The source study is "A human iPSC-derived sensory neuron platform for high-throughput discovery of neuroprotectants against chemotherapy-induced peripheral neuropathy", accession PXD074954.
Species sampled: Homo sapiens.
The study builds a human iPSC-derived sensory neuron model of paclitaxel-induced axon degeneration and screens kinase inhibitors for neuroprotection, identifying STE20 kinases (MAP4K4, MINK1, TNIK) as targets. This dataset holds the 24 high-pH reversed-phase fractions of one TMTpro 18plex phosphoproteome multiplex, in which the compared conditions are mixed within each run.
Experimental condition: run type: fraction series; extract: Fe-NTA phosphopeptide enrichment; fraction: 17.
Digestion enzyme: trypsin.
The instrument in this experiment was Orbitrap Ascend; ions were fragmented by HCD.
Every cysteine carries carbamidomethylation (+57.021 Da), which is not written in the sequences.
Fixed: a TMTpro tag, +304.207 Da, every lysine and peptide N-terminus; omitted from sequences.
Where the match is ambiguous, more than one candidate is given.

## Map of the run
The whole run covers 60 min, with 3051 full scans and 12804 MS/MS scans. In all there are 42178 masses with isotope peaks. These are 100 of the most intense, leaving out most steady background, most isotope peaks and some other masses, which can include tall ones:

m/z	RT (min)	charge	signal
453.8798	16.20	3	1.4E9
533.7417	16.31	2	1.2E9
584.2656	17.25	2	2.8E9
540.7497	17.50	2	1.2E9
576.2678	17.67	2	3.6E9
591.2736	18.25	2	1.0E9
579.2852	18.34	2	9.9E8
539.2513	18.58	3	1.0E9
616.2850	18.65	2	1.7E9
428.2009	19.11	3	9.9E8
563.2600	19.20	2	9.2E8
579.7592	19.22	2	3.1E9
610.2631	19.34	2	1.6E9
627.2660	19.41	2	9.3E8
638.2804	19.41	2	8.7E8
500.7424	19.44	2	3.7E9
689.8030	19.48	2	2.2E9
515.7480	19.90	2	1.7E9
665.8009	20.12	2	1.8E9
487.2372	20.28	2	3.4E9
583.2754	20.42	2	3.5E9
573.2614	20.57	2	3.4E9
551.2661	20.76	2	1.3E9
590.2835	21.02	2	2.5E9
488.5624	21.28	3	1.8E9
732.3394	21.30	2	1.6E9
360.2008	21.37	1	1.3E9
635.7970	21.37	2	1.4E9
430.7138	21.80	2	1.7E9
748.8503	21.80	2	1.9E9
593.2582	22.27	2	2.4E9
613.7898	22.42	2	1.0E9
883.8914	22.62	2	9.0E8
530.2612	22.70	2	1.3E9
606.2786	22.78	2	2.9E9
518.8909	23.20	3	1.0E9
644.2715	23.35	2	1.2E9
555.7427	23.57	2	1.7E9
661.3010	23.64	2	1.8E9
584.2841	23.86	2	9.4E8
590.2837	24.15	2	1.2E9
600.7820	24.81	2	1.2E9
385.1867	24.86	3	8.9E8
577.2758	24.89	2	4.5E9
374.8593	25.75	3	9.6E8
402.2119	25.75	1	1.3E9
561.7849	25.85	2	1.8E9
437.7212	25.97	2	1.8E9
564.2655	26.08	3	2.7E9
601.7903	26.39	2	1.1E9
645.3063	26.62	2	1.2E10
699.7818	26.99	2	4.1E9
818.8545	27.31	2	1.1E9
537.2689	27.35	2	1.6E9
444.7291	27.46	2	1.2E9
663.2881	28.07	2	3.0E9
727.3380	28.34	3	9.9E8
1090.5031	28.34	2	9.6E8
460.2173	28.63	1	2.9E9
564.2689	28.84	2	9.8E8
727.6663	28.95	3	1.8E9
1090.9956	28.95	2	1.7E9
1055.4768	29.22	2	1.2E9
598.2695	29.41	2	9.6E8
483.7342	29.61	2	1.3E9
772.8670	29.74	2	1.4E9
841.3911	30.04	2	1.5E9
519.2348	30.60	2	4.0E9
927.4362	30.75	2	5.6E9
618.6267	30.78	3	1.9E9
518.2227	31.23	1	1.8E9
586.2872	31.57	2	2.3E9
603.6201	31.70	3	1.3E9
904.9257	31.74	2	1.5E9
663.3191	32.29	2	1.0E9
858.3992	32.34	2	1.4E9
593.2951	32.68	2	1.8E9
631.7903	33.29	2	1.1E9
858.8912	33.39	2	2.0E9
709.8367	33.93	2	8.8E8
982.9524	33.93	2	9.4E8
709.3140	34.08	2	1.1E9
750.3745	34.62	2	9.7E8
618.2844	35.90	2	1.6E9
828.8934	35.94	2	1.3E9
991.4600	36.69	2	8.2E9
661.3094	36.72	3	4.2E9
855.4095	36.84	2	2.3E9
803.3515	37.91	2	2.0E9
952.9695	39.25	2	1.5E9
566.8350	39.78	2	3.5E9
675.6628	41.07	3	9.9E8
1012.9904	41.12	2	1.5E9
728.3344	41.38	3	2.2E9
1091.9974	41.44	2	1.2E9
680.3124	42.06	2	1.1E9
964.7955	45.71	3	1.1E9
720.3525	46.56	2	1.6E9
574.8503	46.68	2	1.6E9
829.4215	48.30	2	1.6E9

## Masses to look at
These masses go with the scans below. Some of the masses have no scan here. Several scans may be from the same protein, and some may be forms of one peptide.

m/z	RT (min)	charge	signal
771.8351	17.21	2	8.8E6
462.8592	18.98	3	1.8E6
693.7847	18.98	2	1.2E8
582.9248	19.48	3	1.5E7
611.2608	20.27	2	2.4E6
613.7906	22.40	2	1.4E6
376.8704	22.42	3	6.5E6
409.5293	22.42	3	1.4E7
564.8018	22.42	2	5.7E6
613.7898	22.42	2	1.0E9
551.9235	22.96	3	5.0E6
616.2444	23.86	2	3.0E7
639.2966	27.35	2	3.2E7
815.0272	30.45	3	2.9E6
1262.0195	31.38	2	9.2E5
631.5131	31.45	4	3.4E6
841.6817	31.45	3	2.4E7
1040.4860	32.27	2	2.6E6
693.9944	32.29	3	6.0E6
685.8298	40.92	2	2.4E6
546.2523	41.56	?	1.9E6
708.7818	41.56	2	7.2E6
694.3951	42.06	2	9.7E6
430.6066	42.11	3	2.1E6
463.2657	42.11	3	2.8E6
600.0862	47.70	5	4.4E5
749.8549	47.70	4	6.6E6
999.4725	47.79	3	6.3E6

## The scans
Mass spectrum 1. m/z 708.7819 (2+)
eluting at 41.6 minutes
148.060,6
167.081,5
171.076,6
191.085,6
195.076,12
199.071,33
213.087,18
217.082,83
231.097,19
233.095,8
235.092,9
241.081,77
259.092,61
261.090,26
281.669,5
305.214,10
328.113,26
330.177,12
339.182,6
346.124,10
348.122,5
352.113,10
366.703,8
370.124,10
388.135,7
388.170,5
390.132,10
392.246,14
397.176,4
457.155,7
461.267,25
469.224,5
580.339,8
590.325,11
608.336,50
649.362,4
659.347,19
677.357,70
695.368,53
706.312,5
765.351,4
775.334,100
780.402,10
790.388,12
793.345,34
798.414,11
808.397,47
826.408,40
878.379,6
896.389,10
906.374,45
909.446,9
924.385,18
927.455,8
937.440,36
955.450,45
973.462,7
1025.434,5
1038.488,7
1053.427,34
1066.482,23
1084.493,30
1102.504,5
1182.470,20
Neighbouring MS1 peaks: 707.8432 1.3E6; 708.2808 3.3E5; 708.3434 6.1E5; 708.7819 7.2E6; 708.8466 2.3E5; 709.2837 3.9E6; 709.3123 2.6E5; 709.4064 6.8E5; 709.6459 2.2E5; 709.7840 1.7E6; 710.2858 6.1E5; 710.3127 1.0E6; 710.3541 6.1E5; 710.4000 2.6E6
Explained peaks:
y2 +ES 235.092
b1 +S 392.246
b3 +S(+79.97)F 706.312
b4 +S 793.345
b5 +M 924.385
b6 +E 1053.427
b7 +E 1182.470
y2-18 217.082
y3-18 346.124
b2-98 461.267
b3-98 608.336
b4-98 695.368
b4-18 775.334
b5-98 826.408
b5-18 906.374
b6-98 955.450
b7-98 1084.493
a4 765.351
a5 896.389
a6 1025.434
EE-28 internal 231.097
ME-28 internal 233.095
EE-18 internal 241.081
EE internal 259.092
ME internal 261.090
SME internal 348.122
EEE-18 internal 370.124
EEE internal 388.135
MEE internal 390.132
cleaved tag 305.214
Best match: SS(+79.97)FSMEEES
Confidence: confident
Close rivals: none found
Source protein: Transcription factor E3 (TFE3, P19532)

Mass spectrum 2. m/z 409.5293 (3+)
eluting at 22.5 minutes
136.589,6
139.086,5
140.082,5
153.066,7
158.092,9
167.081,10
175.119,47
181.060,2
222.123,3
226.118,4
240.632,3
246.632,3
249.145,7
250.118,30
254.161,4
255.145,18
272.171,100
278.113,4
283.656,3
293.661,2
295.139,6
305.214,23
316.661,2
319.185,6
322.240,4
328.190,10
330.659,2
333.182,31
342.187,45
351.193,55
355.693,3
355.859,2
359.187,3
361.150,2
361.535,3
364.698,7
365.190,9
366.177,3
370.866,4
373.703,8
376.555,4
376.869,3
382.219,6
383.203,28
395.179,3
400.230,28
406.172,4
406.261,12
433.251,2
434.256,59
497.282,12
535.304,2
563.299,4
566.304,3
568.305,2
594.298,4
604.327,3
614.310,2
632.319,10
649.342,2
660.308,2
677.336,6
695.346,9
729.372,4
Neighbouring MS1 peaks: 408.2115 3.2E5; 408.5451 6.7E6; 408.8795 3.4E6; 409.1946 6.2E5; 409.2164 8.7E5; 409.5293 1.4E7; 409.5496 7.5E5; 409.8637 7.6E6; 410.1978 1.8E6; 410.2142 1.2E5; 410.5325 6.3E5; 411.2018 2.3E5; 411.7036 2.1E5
Explained peaks:
y1 +R 175.119
y2 +P 272.171
y2^2 136.589
y3 +Q 400.230
y4 +P 497.282
y4^2 249.145
b1 +E 434.256
b2 +E 563.299
y1-17 158.092
y2-18 254.161
y2-17 255.145
y3-18 382.219
y3-17 383.203
y4-17^2 240.632
y5-98 566.304
y5-98^2 283.656
y6-98 695.346
b3-98 632.319
b4-98 729.372
a1 406.261
a2 535.304
p-98^3 376.869
PQ internal 226.118
cleaved tag 305.214
Best match: EES(+79.97)PQPR
Confidence: confident
Close rivals: none found
Source protein: Protein CUSTOS (CUSTOS, Q96C57)

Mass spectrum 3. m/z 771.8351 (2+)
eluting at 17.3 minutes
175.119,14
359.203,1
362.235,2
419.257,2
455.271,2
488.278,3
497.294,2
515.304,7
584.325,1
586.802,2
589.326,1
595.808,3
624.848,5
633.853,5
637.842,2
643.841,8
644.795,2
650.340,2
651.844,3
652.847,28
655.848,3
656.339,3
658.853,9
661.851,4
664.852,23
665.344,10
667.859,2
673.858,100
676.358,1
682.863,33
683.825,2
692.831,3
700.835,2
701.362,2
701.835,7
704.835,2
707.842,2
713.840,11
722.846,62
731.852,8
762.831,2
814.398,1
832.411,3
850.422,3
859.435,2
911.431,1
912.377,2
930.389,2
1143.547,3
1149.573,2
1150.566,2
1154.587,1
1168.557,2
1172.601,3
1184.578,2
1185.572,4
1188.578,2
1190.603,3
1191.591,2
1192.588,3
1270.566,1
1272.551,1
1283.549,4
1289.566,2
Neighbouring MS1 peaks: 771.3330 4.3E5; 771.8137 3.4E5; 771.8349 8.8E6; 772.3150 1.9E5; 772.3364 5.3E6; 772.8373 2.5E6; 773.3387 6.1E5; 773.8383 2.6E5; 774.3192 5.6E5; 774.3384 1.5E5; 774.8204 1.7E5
Explained peaks:
y1 +R 175.119
y4 +PSR 515.304
b1 +G 362.235
b2 +G 419.257
y4-18 497.294
y5-98 584.325
y8-98 859.435
b3-98 488.278
b4-98 589.326
b5-98 676.358
b7-98 930.389
b10-98 1270.566
p-98^2 722.846
p-18^2 762.831
Best match: GGS(+79.97)TSSS(+79.97)PSRR
Confidence: leaning
Close rivals: GGS(+79.97)TSSSPS(+79.97)RR [doubtful]
The fragments leave the site open.
Source protein: Delta(14)-sterol reductase LBR (LBR, Q14739)

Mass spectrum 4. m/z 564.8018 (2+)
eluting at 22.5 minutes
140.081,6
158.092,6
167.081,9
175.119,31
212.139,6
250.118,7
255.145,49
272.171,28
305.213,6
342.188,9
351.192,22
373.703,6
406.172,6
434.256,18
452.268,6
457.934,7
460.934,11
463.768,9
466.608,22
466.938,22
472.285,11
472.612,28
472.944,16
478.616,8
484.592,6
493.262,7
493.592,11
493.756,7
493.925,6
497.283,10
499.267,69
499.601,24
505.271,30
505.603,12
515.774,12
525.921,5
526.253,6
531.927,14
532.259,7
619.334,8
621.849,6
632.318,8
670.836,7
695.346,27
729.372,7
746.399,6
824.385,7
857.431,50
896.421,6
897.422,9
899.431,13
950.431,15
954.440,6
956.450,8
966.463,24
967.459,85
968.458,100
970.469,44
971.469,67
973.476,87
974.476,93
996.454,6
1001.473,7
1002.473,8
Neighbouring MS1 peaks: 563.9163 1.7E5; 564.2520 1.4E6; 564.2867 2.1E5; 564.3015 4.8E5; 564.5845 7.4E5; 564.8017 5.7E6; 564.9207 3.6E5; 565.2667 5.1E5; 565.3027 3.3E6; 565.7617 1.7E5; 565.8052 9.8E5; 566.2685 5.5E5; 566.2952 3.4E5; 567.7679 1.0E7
Against scan 2, the neutral mass is about 97.98 Da lighter. The peaks in common include scan 2's b1, y1, y2 and y4.
Explained peaks:
y1 +R 175.119
y2 +P 272.171
y4 +PQ 497.283
y6 +ES(-18.01) 695.346
b1 +E 434.256
b3 +ES(-18.01) 632.318
b4 +P 729.372
b5 +Q 857.431
y1-17 158.092
y2-17 255.145
cleaved tag 305.213
Best match: EES(-18.01)PQPR
Confidence: fairly confident
Close rivals: none found
Source protein: Protein CUSTOS (CUSTOS, Q96C57)

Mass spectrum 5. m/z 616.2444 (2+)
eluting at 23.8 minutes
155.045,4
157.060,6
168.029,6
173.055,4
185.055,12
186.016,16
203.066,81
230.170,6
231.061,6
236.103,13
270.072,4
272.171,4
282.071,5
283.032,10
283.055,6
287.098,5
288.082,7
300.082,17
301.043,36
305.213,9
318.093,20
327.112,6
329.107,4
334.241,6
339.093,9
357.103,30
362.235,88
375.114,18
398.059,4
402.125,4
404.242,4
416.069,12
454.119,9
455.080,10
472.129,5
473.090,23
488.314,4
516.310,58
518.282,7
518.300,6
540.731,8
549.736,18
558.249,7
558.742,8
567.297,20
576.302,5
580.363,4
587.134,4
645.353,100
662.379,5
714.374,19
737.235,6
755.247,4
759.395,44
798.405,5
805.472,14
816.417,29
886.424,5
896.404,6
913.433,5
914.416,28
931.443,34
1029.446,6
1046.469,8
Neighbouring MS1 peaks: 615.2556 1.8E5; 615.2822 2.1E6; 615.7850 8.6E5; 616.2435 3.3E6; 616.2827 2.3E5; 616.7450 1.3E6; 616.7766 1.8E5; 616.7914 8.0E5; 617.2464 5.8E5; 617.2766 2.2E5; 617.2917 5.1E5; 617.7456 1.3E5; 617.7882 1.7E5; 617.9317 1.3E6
Explained peaks:
y1 +S(+79.97) 186.016
y2 +D 301.043
y3 +D 416.069
y4 +G 473.090
y5 +N 587.134
b1 +G 362.235
b3 +PG 516.310
b4 +E 645.353
b5 +N 759.395
b6 +G 816.417
b7 +D 931.443
b8 +D 1046.469
y2-98 203.066
y2-18 283.032
y3-98 318.093
y3-18 398.059
y4-98 375.114
y4-18 455.080
b6-18 798.405
b7-18 913.433
b7-17 914.416
b8-17 1029.446
a1 334.241
a3 488.314
GD internal 173.055
DD internal 231.061
NGD internal 287.098
GDD internal 288.082
NGDD internal 402.125
cleaved tag 305.213
Best match: GPGENGDDS(+79.97)
Confidence: confident
Close rivals: none found
Source protein: Twinfilin-2 (TWF2, Q6IBS0)

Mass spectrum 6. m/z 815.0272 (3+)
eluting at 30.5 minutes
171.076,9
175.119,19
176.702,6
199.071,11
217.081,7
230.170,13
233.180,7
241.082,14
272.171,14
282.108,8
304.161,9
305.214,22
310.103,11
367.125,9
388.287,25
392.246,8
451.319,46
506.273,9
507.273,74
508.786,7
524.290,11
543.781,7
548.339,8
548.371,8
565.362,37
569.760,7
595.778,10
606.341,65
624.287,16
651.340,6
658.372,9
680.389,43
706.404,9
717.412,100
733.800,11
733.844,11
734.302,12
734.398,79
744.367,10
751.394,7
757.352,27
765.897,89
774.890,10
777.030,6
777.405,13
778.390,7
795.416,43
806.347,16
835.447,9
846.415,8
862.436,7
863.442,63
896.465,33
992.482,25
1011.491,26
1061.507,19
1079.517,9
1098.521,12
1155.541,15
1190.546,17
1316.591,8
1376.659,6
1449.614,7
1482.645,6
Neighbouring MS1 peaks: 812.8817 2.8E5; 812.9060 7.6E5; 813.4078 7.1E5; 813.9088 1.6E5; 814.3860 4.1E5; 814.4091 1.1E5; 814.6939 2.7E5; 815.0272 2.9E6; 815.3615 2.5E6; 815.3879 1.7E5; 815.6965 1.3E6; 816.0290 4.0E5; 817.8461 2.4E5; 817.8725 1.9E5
Explained peaks:
y1 +K 451.319
y2 +N 565.362
y3 +D 680.389
y4 +D 795.416
y5 +T 896.465
y6 +D 1011.491
y7 +S 1098.521
y8 +G 1155.541
b1 +S 392.246
b2 +D 507.273
b3 +V 606.341
b4 +Q 734.398
b5 +E 863.442
b6 +E 992.482
y2-17 548.339
y4-18 777.405
y4-17 778.390
y8-17^2 569.760
y11-98 1482.645
y12-98^2 806.347
b5-17 846.415
b7-98 1061.507
b8-98 1190.546
a4 706.404
a5 835.447
DT-18 internal 199.071
DT internal 217.081
cleaved tag 305.214
Best match: SDVQEES(+79.97)EGSDTDDNK
Confidence: confident
Close rivals: none found
Source protein: Tyrosine-protein kinase BAZ1B (BAZ1B, Q9UIG0)

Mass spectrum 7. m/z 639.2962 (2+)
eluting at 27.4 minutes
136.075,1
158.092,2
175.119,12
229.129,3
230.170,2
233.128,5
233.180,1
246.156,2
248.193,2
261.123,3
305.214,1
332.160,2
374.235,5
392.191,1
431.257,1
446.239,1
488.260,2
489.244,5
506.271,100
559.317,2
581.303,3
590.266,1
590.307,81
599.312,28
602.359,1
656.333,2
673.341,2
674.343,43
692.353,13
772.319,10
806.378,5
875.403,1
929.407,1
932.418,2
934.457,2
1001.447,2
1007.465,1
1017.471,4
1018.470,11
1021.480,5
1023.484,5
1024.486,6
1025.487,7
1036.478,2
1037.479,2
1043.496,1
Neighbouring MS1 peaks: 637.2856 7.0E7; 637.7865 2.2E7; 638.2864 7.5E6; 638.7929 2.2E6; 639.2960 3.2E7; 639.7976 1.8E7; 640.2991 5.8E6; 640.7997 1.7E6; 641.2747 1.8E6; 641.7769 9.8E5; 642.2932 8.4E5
Explained peaks:
y1 +R 175.119
y2 +A 246.156
y4 +PY 506.271
y7 +GQD 806.378
b4 772.319
y1-17 158.092
y2-17 229.129
y3-17 392.191
y4-18 488.260
y4-17 489.244
b2-98 431.257
b3-98 559.317
b4-98 674.343
b6-98 934.457
p-98^2 590.307
PY-28 internal 233.128
PY internal 261.123
PYA internal 332.160
imm Y 136.075
cleaved tag 305.214
Best match: S(+79.97)GQDPYAR
Confidence: confident
Close rivals: none found
Source protein: Polypeptide N-acetylgalactosaminyltransferase 2 (GALNT2, Q10471)

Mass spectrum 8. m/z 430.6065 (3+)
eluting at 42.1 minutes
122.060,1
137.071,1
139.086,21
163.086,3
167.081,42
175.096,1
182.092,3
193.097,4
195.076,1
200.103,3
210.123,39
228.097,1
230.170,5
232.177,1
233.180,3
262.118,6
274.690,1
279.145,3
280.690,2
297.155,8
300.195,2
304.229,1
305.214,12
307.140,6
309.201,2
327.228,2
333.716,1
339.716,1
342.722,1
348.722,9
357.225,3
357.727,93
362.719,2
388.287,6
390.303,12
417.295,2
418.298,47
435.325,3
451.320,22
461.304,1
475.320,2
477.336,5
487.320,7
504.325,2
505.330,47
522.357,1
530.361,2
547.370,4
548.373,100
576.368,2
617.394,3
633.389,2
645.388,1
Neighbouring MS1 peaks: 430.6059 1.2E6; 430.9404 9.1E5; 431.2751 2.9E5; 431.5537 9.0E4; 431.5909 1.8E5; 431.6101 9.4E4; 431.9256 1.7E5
Explained peaks:
y1 +K 451.320
y2 +P 548.373
y2^2 274.690
y4^2 +S(-18.01)P 357.727
b1 +L 418.298
b2 +S 505.330
b3 +A 576.368
b4 +S(-18.01) 645.388
y2-18 530.361
y4-18^2 348.722
b2-18 487.320
a1 390.303
a2 477.336
a4 617.394
S(-18.01)P-28 internal 139.086
S(-18.01)P internal 167.081
SAS(-18.01) internal 228.097
cleaved tag 305.214
Best match: LSAS(-18.01)PPK
Confidence: fairly confident
Close rivals: none found
Source protein: Ubiquitin carboxyl-terminal hydrolase 33 (USP33, Q8TEY7)

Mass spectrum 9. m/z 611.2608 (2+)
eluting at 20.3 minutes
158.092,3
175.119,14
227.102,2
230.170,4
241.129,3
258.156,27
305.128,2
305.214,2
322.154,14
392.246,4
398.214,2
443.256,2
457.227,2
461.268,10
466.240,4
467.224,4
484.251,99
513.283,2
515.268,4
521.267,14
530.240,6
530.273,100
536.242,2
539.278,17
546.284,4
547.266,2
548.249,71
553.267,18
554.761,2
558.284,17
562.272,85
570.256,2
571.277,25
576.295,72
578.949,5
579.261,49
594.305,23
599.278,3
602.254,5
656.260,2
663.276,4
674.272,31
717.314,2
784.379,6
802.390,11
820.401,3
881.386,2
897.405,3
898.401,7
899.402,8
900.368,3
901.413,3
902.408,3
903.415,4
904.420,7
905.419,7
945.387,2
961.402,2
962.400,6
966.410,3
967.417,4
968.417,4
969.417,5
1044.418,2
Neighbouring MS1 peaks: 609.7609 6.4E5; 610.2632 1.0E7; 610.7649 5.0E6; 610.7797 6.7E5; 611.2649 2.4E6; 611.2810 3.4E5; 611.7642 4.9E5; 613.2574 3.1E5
Explained peaks:
y1 +R 175.119
y2 +M(+15.99) 322.154
y4 +PE 548.249
y5 +D 663.276
b1 +S 392.246
b3 +S(+79.97)D 674.272
b5 +PE 900.368
y1-17 158.092
y2-64 258.156
y2-17 305.128
y4-64 484.251
y4-18 530.240
y5-64 599.278
b2-98 461.268
b3-98 576.295
b3-18 656.260
b5-98 802.390
p-98^2 562.272
p-64^2 579.261
p-18^2 602.254
cleaved tag 305.214
Best match: SS(+79.97)DPEM(+15.99)R
Confidence: fairly confident
Close rivals: none found
Source protein: Transcription factor E3 (TFE3, P19532)

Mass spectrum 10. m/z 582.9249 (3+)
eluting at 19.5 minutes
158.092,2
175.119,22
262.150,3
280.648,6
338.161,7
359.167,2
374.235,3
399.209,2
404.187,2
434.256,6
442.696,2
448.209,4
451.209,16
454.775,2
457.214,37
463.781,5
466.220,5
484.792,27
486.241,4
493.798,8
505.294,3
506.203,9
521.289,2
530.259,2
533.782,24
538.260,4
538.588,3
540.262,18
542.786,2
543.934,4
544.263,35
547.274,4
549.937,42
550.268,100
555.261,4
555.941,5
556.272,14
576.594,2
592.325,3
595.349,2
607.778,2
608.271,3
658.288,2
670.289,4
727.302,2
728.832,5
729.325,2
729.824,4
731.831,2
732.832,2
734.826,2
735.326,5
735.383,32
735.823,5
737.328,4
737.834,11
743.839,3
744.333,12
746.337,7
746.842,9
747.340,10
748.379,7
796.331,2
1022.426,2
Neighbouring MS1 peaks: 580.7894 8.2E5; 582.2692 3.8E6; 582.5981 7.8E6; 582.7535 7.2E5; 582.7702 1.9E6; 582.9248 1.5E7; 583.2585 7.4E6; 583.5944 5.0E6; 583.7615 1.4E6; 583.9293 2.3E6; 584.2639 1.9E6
Explained peaks:
y1 +R 175.119
y3 +ND 404.187
y4^2 +R 280.648
y5^2 +D 338.161
y7^2 +PE 451.209
b1 +E 434.256
b2 +A 505.294
b3 +S 592.325
y1-17 158.092
y5-17 658.288
y7-17^2 442.696
y11-98^2 608.271
b5-98 748.379
b11-98^2 737.834
p-98^3 550.268
PEDRND internal 727.302
Best match: EASSS(+79.97)PEDRNDR
Confidence: leaning
Close rivals: EASS(+79.97)SPEDRNDR [doubtful]
The fragments leave the site open.
Source protein: E3 ubiquitin-protein ligase RNF220 (RNF220, Q5VTB9)

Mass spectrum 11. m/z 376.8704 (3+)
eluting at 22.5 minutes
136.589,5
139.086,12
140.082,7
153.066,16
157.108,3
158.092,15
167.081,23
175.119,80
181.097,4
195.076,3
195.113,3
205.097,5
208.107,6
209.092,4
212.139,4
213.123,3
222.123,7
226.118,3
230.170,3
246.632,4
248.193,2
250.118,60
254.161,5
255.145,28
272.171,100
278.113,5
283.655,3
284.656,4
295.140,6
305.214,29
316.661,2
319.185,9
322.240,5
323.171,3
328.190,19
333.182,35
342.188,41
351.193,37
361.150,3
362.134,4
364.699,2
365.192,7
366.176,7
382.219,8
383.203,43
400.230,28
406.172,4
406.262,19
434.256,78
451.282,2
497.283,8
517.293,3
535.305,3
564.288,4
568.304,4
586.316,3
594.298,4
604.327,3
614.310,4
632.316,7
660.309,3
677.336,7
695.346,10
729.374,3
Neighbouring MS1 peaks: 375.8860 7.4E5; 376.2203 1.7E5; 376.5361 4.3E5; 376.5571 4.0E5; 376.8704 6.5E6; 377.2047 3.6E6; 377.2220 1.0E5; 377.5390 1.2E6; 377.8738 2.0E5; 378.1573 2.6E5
Same neutral mass as scan 4, at another charge and at about the same time. Recurring here: scan 4's b1, b3, b4, y1, y2, y4 and y6.
Explained peaks:
y1 +R 175.119
y2 +P 272.171
y2^2 136.589
y3 +Q 400.230
y4 +P 497.283
y5^2 +S(-18.01) 283.655
y6 +E 695.346
b1 +E 434.256
b3 +ES(-18.01) 632.316
b4 +P 729.374
y1-18 157.108
y1-17 158.092
y2-18 254.161
y2-17 255.145
y3-18 382.219
y3-17 383.203
y6-18 677.336
b3-18 614.310
a1 406.262
a2 535.305
a3 604.327
S(-18.01)P-28 internal 139.086
S(-18.01)P internal 167.081
PQ internal 226.118
S(-18.01)PQ internal 295.140
PQP internal 323.171
cleaved tag 305.214
Best match: EES(-18.01)PQPR
Confidence: fairly confident
Close rivals: none found
Source protein: Protein CUSTOS (CUSTOS, Q96C57)

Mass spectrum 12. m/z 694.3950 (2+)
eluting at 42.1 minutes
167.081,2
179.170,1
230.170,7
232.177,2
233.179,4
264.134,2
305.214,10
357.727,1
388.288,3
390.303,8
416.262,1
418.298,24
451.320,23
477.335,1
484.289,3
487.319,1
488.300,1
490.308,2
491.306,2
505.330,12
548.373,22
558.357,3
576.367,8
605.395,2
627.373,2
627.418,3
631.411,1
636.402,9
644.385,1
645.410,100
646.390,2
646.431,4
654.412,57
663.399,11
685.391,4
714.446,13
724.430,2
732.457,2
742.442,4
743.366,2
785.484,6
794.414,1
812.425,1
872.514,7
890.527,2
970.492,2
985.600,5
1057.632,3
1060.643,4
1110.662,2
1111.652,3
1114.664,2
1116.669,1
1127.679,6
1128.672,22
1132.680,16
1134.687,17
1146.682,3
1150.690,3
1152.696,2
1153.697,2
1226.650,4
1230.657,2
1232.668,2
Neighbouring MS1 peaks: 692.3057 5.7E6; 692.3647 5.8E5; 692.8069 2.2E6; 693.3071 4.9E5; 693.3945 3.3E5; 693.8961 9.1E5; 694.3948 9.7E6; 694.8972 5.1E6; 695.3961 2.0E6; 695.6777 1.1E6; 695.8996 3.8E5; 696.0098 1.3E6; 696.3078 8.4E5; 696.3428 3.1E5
Compared with scan 8, the neutral mass is about 97.98 Da heavier. The peaks in common include scan 8's b1, b2, b3, y1 and y2. Moved by the same mass: that scan's b4 to 743.366.
Explained peaks:
y1 +K 451.320
y2 +P 548.373
y4 +S(+79.97)P 812.425
y6 +SA 970.492
b1 +L 418.298
b2 +S 505.330
b3 +A 576.367
b4 +S(+79.97) 743.366
y3-18 627.418
y4-98 714.446
y4-18 794.414
y4-98^2 357.727
y5-98 785.484
y6-98 872.514
b2-18 487.319
b3-18 558.357
b5-98 742.442
a1 390.303
a2 477.335
p-98^2 645.410
p-18^2 685.391
cleaved tag 305.214
Best match: LSAS(+79.97)PPK
Confidence: confident
Close rivals: none found
Source protein: Ubiquitin carboxyl-terminal hydrolase 33 (USP33, Q8TEY7)

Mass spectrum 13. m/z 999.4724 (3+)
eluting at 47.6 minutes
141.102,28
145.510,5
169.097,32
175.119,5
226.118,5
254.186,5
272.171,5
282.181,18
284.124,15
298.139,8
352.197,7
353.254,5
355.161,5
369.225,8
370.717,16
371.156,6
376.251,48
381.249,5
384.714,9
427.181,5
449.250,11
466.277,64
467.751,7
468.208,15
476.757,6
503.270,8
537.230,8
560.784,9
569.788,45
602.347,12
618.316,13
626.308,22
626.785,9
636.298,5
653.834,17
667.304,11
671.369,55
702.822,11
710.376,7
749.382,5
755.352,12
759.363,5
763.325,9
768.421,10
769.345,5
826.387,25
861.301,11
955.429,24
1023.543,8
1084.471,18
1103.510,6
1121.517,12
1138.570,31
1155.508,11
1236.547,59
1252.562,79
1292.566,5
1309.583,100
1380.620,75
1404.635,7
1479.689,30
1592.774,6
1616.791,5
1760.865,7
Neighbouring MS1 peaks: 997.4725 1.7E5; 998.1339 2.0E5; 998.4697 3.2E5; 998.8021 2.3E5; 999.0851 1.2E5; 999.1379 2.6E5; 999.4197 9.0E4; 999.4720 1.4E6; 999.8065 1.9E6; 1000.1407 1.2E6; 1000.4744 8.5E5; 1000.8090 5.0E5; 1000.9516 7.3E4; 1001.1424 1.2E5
Explained peaks:
y1 +R 175.119
y2 +P 272.171
y3 +P 369.225
y4 +P 466.277
y5 +C 626.308
y6 +E 755.352
y7 +A 826.387
y8 +E 955.429
y9 +E 1084.471
y10 +A 1155.508
y11 +P 1252.562
y11^2 626.785
y12 +G 1309.583
y13 +A 1380.620
y14 +V 1479.689
y15 +L 1592.774
y17 +PA 1760.865
b1 +A 376.251
b3 +PE 602.347
b4 +S(+79.97) 769.345
b8 1121.517
b9 +D 1236.547
b11 +PA 1404.635
b13 +LV 1616.791
y3-17 352.197
y4-17 449.250
y12-17 1292.566
b4-98 671.369
b5-98 768.421
b8-98 1023.543
b8-18 1103.510
b9-98 1138.570
PA-28 internal 141.102
PA internal 169.097
AGP internal 226.118
PAL internal 282.181
ADP internal 284.124
PAE internal 298.139
ADPA internal 355.161
PSAD internal 371.156
PALV internal 381.249
PAEE internal 427.181
PPSAD internal 468.208
Best match: APES(+79.97)PPSADPALVAGPAEEAECPPPR
Confidence: confident
Close rivals: none found
Source protein: DNA-directed RNA polymerase II subunit GRINL1A, isoforms 4/5 (POLR2M, Q6EEV4)

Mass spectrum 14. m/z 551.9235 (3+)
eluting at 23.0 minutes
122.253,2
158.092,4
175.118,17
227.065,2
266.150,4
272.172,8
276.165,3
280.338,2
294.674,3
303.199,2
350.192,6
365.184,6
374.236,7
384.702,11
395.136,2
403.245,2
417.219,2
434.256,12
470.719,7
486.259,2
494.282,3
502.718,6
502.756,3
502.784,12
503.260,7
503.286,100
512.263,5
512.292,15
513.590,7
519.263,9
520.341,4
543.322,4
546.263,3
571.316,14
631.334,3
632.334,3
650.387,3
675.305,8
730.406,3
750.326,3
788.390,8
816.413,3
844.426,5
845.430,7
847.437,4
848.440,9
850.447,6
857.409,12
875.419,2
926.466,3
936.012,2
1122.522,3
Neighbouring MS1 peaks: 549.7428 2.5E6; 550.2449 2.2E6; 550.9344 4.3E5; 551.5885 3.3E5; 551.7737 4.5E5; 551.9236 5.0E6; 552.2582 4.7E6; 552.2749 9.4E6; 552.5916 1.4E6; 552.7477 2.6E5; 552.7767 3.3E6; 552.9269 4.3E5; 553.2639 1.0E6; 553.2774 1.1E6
Explained peaks:
y1 +R 175.118
y3 +NQ 417.219
y4 +E 546.263
y5 +E 675.305
y6 +L 788.390
b1 +E 434.256
b2 +H 571.316
b3^2 +Q 350.192
y1-17 158.092
y7-98 857.409
y9-98 1122.522
b4-98^2 384.702
a2 543.322
p-98^3 519.263
Best match: EHQS(+79.97)LEENQR
Confidence: confident
Close rivals: none found
Source protein: Ubiquitin carboxyl-terminal hydrolase 1 (USP1, O94782)

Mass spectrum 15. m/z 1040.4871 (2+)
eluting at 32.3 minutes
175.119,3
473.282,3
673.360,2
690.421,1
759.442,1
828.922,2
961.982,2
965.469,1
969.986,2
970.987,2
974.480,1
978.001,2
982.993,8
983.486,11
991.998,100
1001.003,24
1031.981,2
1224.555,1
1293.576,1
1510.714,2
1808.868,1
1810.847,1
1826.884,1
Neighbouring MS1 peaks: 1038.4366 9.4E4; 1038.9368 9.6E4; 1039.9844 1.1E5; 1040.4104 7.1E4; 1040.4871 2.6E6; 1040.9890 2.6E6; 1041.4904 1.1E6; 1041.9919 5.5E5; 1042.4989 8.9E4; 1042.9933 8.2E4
Explained peaks:
y1 +R 175.119
y4 +GQL 473.282
y6 +AE 673.360
y8 +YE 965.469
b3 +TQR 690.421
b4-98 759.442
p-17^2 1031.981
Best match: TQRS(+79.97)EEYEAEGQLR
Confidence: fairly confident
Close rivals: none found
Source protein: Isoform 3 of Ninein (NIN, Q8N4C6-10) (or a close relative)

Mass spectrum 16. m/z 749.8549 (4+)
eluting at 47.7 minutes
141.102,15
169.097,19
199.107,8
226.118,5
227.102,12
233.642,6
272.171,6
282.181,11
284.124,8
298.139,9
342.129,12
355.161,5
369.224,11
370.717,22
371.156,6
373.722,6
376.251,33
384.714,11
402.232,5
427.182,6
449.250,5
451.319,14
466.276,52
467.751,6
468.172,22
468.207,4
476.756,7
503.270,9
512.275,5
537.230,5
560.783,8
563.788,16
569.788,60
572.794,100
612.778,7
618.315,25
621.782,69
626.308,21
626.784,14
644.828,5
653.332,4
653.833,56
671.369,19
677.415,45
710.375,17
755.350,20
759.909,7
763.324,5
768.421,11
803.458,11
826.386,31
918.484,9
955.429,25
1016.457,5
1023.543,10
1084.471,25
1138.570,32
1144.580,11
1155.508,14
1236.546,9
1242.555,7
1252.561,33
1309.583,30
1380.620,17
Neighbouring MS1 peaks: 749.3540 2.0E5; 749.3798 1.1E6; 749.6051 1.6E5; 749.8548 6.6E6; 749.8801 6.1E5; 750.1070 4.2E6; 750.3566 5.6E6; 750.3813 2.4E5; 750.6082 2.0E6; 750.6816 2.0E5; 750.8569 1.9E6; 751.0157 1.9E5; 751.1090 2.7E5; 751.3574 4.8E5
The same neutral mass as scan 13, at another charge and at about the same time. Recurring here: that scan's y7, y8, y9, y10, y11, y11^2, y12 and y13.
Explained peaks:
y2 +PR 272.171
y3 +P 369.224
y4 +P 466.276
y4^2 233.642
y5 +C 626.308
y6 +E 755.350
y7 +A 826.386
y8 +E 955.429
y9 +E 1084.471
y10 +A 1155.508
y11 +P 1252.561
y11^2 626.784
y12 +G 1309.583
y13 +A 1380.620
b1 +A 376.251
b9 1236.546
y4-17 449.250
b4-98 671.369
b5-98 768.421
b8-98 1023.543
b9-98 1138.570
AGP internal 226.118
PAL internal 282.181
ADP internal 284.124
PAE internal 298.139
ADPA internal 355.161
PSAD internal 371.156
PAEE internal 427.182
PPSAD internal 468.207
Best match: APES(+79.97)PPSADPALVAGPAEEAECPPPR
Confidence: confident
Close rivals: none found
Source protein: DNA-directed RNA polymerase II subunit GRINL1A, isoforms 4/5 (POLR2M, Q6EEV4)

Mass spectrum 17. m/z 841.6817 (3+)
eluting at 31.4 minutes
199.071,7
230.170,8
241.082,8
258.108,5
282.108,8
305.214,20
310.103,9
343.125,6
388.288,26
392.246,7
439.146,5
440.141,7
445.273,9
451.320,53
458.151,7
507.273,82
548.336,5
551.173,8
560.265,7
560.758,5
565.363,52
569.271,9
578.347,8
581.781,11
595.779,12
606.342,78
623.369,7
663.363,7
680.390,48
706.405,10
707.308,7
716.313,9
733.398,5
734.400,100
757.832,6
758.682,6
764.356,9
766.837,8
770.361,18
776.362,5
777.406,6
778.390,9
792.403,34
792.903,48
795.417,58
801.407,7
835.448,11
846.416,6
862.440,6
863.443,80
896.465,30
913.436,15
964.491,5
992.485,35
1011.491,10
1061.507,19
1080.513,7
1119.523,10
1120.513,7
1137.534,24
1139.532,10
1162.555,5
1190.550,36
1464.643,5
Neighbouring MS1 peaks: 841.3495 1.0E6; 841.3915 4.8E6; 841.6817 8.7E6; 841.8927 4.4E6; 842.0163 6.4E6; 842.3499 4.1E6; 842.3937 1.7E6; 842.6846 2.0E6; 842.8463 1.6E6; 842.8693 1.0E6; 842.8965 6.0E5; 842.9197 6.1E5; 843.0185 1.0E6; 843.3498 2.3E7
Compared with scan 6, this peptide measures about 79.96 Da heavier. The peaks in common include scan 6's b5, b6, y1, y2, y3, y4, y5 and y6.
Explained peaks:
y1 +K 451.320
y2 +N 565.363
y3 +D 680.390
y4 +D 795.417
y5 +T 896.465
y6 +D 1011.491
b1 +S 392.246
b2 +D 507.273
b3 +V 606.342
b4 +Q 734.400
b5 +E 863.443
b6 +E 992.485
y2-17 548.336
y3-17 663.363
y4-18 777.406
y4-17 778.390
y7-98 1080.513
y8-98 1137.534
y8-98^2 569.271
b5-17 846.416
b7-98 1061.507
b8-98 1190.550
a3 578.347
a4 706.405
a5 835.448
a6 964.491
QE internal 258.108
cleaved tag 305.214
Best match: SDVQEES(+79.97)EGS(+79.97)DTDDNK
Confidence: confident
Close rivals: none found
Source protein: Tyrosine-protein kinase BAZ1B (BAZ1B, Q9UIG0)

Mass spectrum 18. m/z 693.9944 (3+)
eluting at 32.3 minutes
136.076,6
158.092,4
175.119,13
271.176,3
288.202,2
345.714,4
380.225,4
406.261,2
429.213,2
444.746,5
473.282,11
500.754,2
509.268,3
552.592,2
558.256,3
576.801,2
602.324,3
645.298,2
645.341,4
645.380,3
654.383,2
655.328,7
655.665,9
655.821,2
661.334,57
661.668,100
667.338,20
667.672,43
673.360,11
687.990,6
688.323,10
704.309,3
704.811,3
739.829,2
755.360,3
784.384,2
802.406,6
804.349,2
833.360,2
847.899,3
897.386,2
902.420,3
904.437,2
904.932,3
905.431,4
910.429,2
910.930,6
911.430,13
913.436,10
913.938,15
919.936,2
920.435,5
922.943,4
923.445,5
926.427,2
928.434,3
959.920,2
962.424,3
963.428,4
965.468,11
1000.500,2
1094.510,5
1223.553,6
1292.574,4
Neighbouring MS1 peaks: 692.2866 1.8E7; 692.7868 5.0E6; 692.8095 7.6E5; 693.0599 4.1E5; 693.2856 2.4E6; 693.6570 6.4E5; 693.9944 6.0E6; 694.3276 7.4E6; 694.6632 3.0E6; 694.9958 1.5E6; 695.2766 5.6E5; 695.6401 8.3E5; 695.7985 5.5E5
Same neutral mass as scan 15, at another charge and at about the same time. Shared peaks include scan 15's y1, y4, y6 and y8.
Explained peaks:
y1 +R 175.119
y2 +L 288.202
y4 +GQ 473.282
y5 +E 602.324
y6 +A 673.360
y7 +E 802.406
y8 +Y 965.468
y9 +E 1094.510
y10 +E 1223.553
b1 +T 406.261
b3^2 +QR 345.714
b4^2 +S(+79.97) 429.213
b6^2 +EE 558.256
b8^2 +YE 704.309
b9^2 +A 739.829
b10^2 +E 804.349
y1-17 158.092
y2-17 271.176
y11-98 1292.574
b4-98^2 380.225
b5-98^2 444.746
b6-98^2 509.268
b10-98^2 755.360
b12-98^2 847.899
b13-98^2 904.437
p-98^3 661.334
p-18^3 687.990
p-17^3 688.323
imm Y 136.076
p-98^3 13C 661.668
b8^2 13C 704.811
b13-98^2 13C 904.932
b13-98^2 13C2 905.431
Best match: TQRS(+79.97)EEYEAEGQLR
Confidence: confident
Close rivals: none found
Source protein: Isoform 3 of Ninein (NIN, Q8N4C6-10) (or a close relative)

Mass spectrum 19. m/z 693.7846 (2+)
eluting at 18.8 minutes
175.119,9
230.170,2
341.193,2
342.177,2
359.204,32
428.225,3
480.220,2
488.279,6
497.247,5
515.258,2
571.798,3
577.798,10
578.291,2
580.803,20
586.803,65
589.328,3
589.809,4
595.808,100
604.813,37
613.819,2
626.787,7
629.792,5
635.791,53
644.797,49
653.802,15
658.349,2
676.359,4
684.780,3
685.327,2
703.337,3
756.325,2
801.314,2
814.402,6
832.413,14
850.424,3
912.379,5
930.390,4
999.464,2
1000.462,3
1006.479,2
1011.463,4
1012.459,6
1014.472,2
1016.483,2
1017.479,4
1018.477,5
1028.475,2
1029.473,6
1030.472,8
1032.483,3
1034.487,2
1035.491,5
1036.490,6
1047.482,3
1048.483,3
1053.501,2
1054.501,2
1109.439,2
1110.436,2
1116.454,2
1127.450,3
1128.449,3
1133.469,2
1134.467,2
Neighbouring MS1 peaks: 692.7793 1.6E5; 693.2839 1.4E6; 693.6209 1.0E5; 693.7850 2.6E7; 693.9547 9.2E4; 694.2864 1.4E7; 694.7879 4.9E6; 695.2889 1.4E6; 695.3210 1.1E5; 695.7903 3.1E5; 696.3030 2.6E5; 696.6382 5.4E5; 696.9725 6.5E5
Explained peaks:
y1 +R 175.119
y3 +PS 359.204
y7 801.314
y3-18 341.193
y3-17 342.177
y4-98 428.225
y5-98 515.258
y7-98 703.337
b3-98 488.279
b4-98 589.328
b5-98 676.359
b5-18 756.325
b7-98 930.390
p-98^2 644.797
p-18^2 684.780
Best match: GGS(+79.97)TSSS(+79.97)PSR
Confidence: fairly confident
Close rivals: none found
Source protein: Delta(14)-sterol reductase LBR (LBR, Q14739)

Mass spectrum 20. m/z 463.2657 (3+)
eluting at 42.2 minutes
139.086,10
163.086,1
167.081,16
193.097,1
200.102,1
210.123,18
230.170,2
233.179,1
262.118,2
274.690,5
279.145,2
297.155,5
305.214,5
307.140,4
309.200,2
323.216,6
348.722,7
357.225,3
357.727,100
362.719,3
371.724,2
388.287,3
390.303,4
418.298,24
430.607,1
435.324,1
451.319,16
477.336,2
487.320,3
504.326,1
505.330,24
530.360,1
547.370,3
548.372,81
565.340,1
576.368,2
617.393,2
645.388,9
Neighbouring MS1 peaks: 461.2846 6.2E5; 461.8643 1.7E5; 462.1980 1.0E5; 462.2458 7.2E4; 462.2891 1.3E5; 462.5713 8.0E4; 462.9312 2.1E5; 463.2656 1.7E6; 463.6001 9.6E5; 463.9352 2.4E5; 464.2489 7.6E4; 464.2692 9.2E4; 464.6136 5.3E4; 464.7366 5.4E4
The same neutral mass as scan 12, at another charge and at about the same time. Shared peaks include that scan's b1, b2, b3, y1 and y2.
Explained peaks:
y1 +K 451.319
y2 +P 548.372
y2^2 274.690
y3^2 +P 323.216
b1 +L 418.298
b2 +S 505.330
b3 +A 576.368
y2-18 530.360
y4-98^2 357.727
b2-18 487.320
b4-98 645.388
a1 390.303
a2 477.336
p-98^3 430.607
cleaved tag 305.214
Best match: LSAS(+79.97)PPK
Confidence: confident
Close rivals: none found
Source protein: Ubiquitin carboxyl-terminal hydrolase 33 (USP33, Q8TEY7)

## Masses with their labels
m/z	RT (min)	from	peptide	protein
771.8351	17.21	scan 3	GGS(+79.97)TSSS(+79.97)PSRR (site uncertain)	LBR
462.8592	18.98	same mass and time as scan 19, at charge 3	GGS(+79.97)TSSS(+79.97)PSR	LBR
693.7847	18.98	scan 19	GGS(+79.97)TSSS(+79.97)PSR	LBR
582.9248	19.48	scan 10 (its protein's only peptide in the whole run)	EASSS(+79.97)PEDRNDR (site uncertain)	RNF220 (rests on one peptide)
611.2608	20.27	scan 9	SS(+79.97)DPEM(+15.99)R	TFE3
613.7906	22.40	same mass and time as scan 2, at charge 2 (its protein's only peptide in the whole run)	EES(+79.97)PQPR	CUSTOS (rests on one peptide)
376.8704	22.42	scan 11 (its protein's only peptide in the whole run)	EES(-18.01)PQPR	CUSTOS (rests on one peptide)
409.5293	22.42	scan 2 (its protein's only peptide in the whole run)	EES(+79.97)PQPR	CUSTOS (rests on one peptide)
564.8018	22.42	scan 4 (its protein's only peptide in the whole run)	EES(-18.01)PQPR	CUSTOS (rests on one peptide)
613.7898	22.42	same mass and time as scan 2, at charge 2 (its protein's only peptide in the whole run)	EES(+79.97)PQPR	CUSTOS (rests on one peptide)
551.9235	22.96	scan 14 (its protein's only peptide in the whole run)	EHQS(+79.97)LEENQR	USP1 (rests on one peptide)
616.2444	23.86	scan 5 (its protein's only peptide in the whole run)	GPGENGDDS(+79.97)	TWF2 (rests on one peptide)
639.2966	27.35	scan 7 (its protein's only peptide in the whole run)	S(+79.97)GQDPYAR	GALNT2 (rests on one peptide)
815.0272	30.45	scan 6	SDVQEES(+79.97)EGSDTDDNK	BAZ1B
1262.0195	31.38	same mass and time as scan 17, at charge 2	SDVQEES(+79.97)EGS(+79.97)DTDDNK	BAZ1B
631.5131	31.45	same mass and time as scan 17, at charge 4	SDVQEES(+79.97)EGS(+79.97)DTDDNK	BAZ1B
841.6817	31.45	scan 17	SDVQEES(+79.97)EGS(+79.97)DTDDNK	BAZ1B
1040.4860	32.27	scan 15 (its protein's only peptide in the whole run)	TQRS(+79.97)EEYEAEGQLR	NIN (or a close relative) (rests on one peptide)
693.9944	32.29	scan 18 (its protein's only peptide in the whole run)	TQRS(+79.97)EEYEAEGQLR	NIN (or a close relative) (rests on one peptide)
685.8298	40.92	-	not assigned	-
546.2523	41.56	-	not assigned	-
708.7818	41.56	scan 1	SS(+79.97)FSMEEES	TFE3
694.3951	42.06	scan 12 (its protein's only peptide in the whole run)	LSAS(+79.97)PPK	USP33 (rests on one peptide)
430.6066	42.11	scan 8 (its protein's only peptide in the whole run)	LSAS(-18.01)PPK	USP33 (rests on one peptide)
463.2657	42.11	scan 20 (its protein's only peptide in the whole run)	LSAS(+79.97)PPK	USP33 (rests on one peptide)
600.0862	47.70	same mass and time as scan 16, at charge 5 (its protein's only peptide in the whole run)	APES(+79.97)PPSADPALVAGPAEEAECPPPR	POLR2M (rests on one peptide)
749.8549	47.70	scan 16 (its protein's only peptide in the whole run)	APES(+79.97)PPSADPALVAGPAEEAECPPPR	POLR2M (rests on one peptide)
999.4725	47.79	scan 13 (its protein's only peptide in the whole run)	APES(+79.97)PPSADPALVAGPAEEAECPPPR	POLR2M (rests on one peptide)

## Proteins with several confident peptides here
- Scans 1 and 9: 2 peptides of Transcription factor E3 (TFE3, P19532). These scans cover residues 376-382 and 567-575 of its 575 residues.
- Scans 3 and 19: 2 peptides of Delta(14)-sterol reductase LBR (LBR, Q14739). These scans cover residues 65-75 of its 615 residues.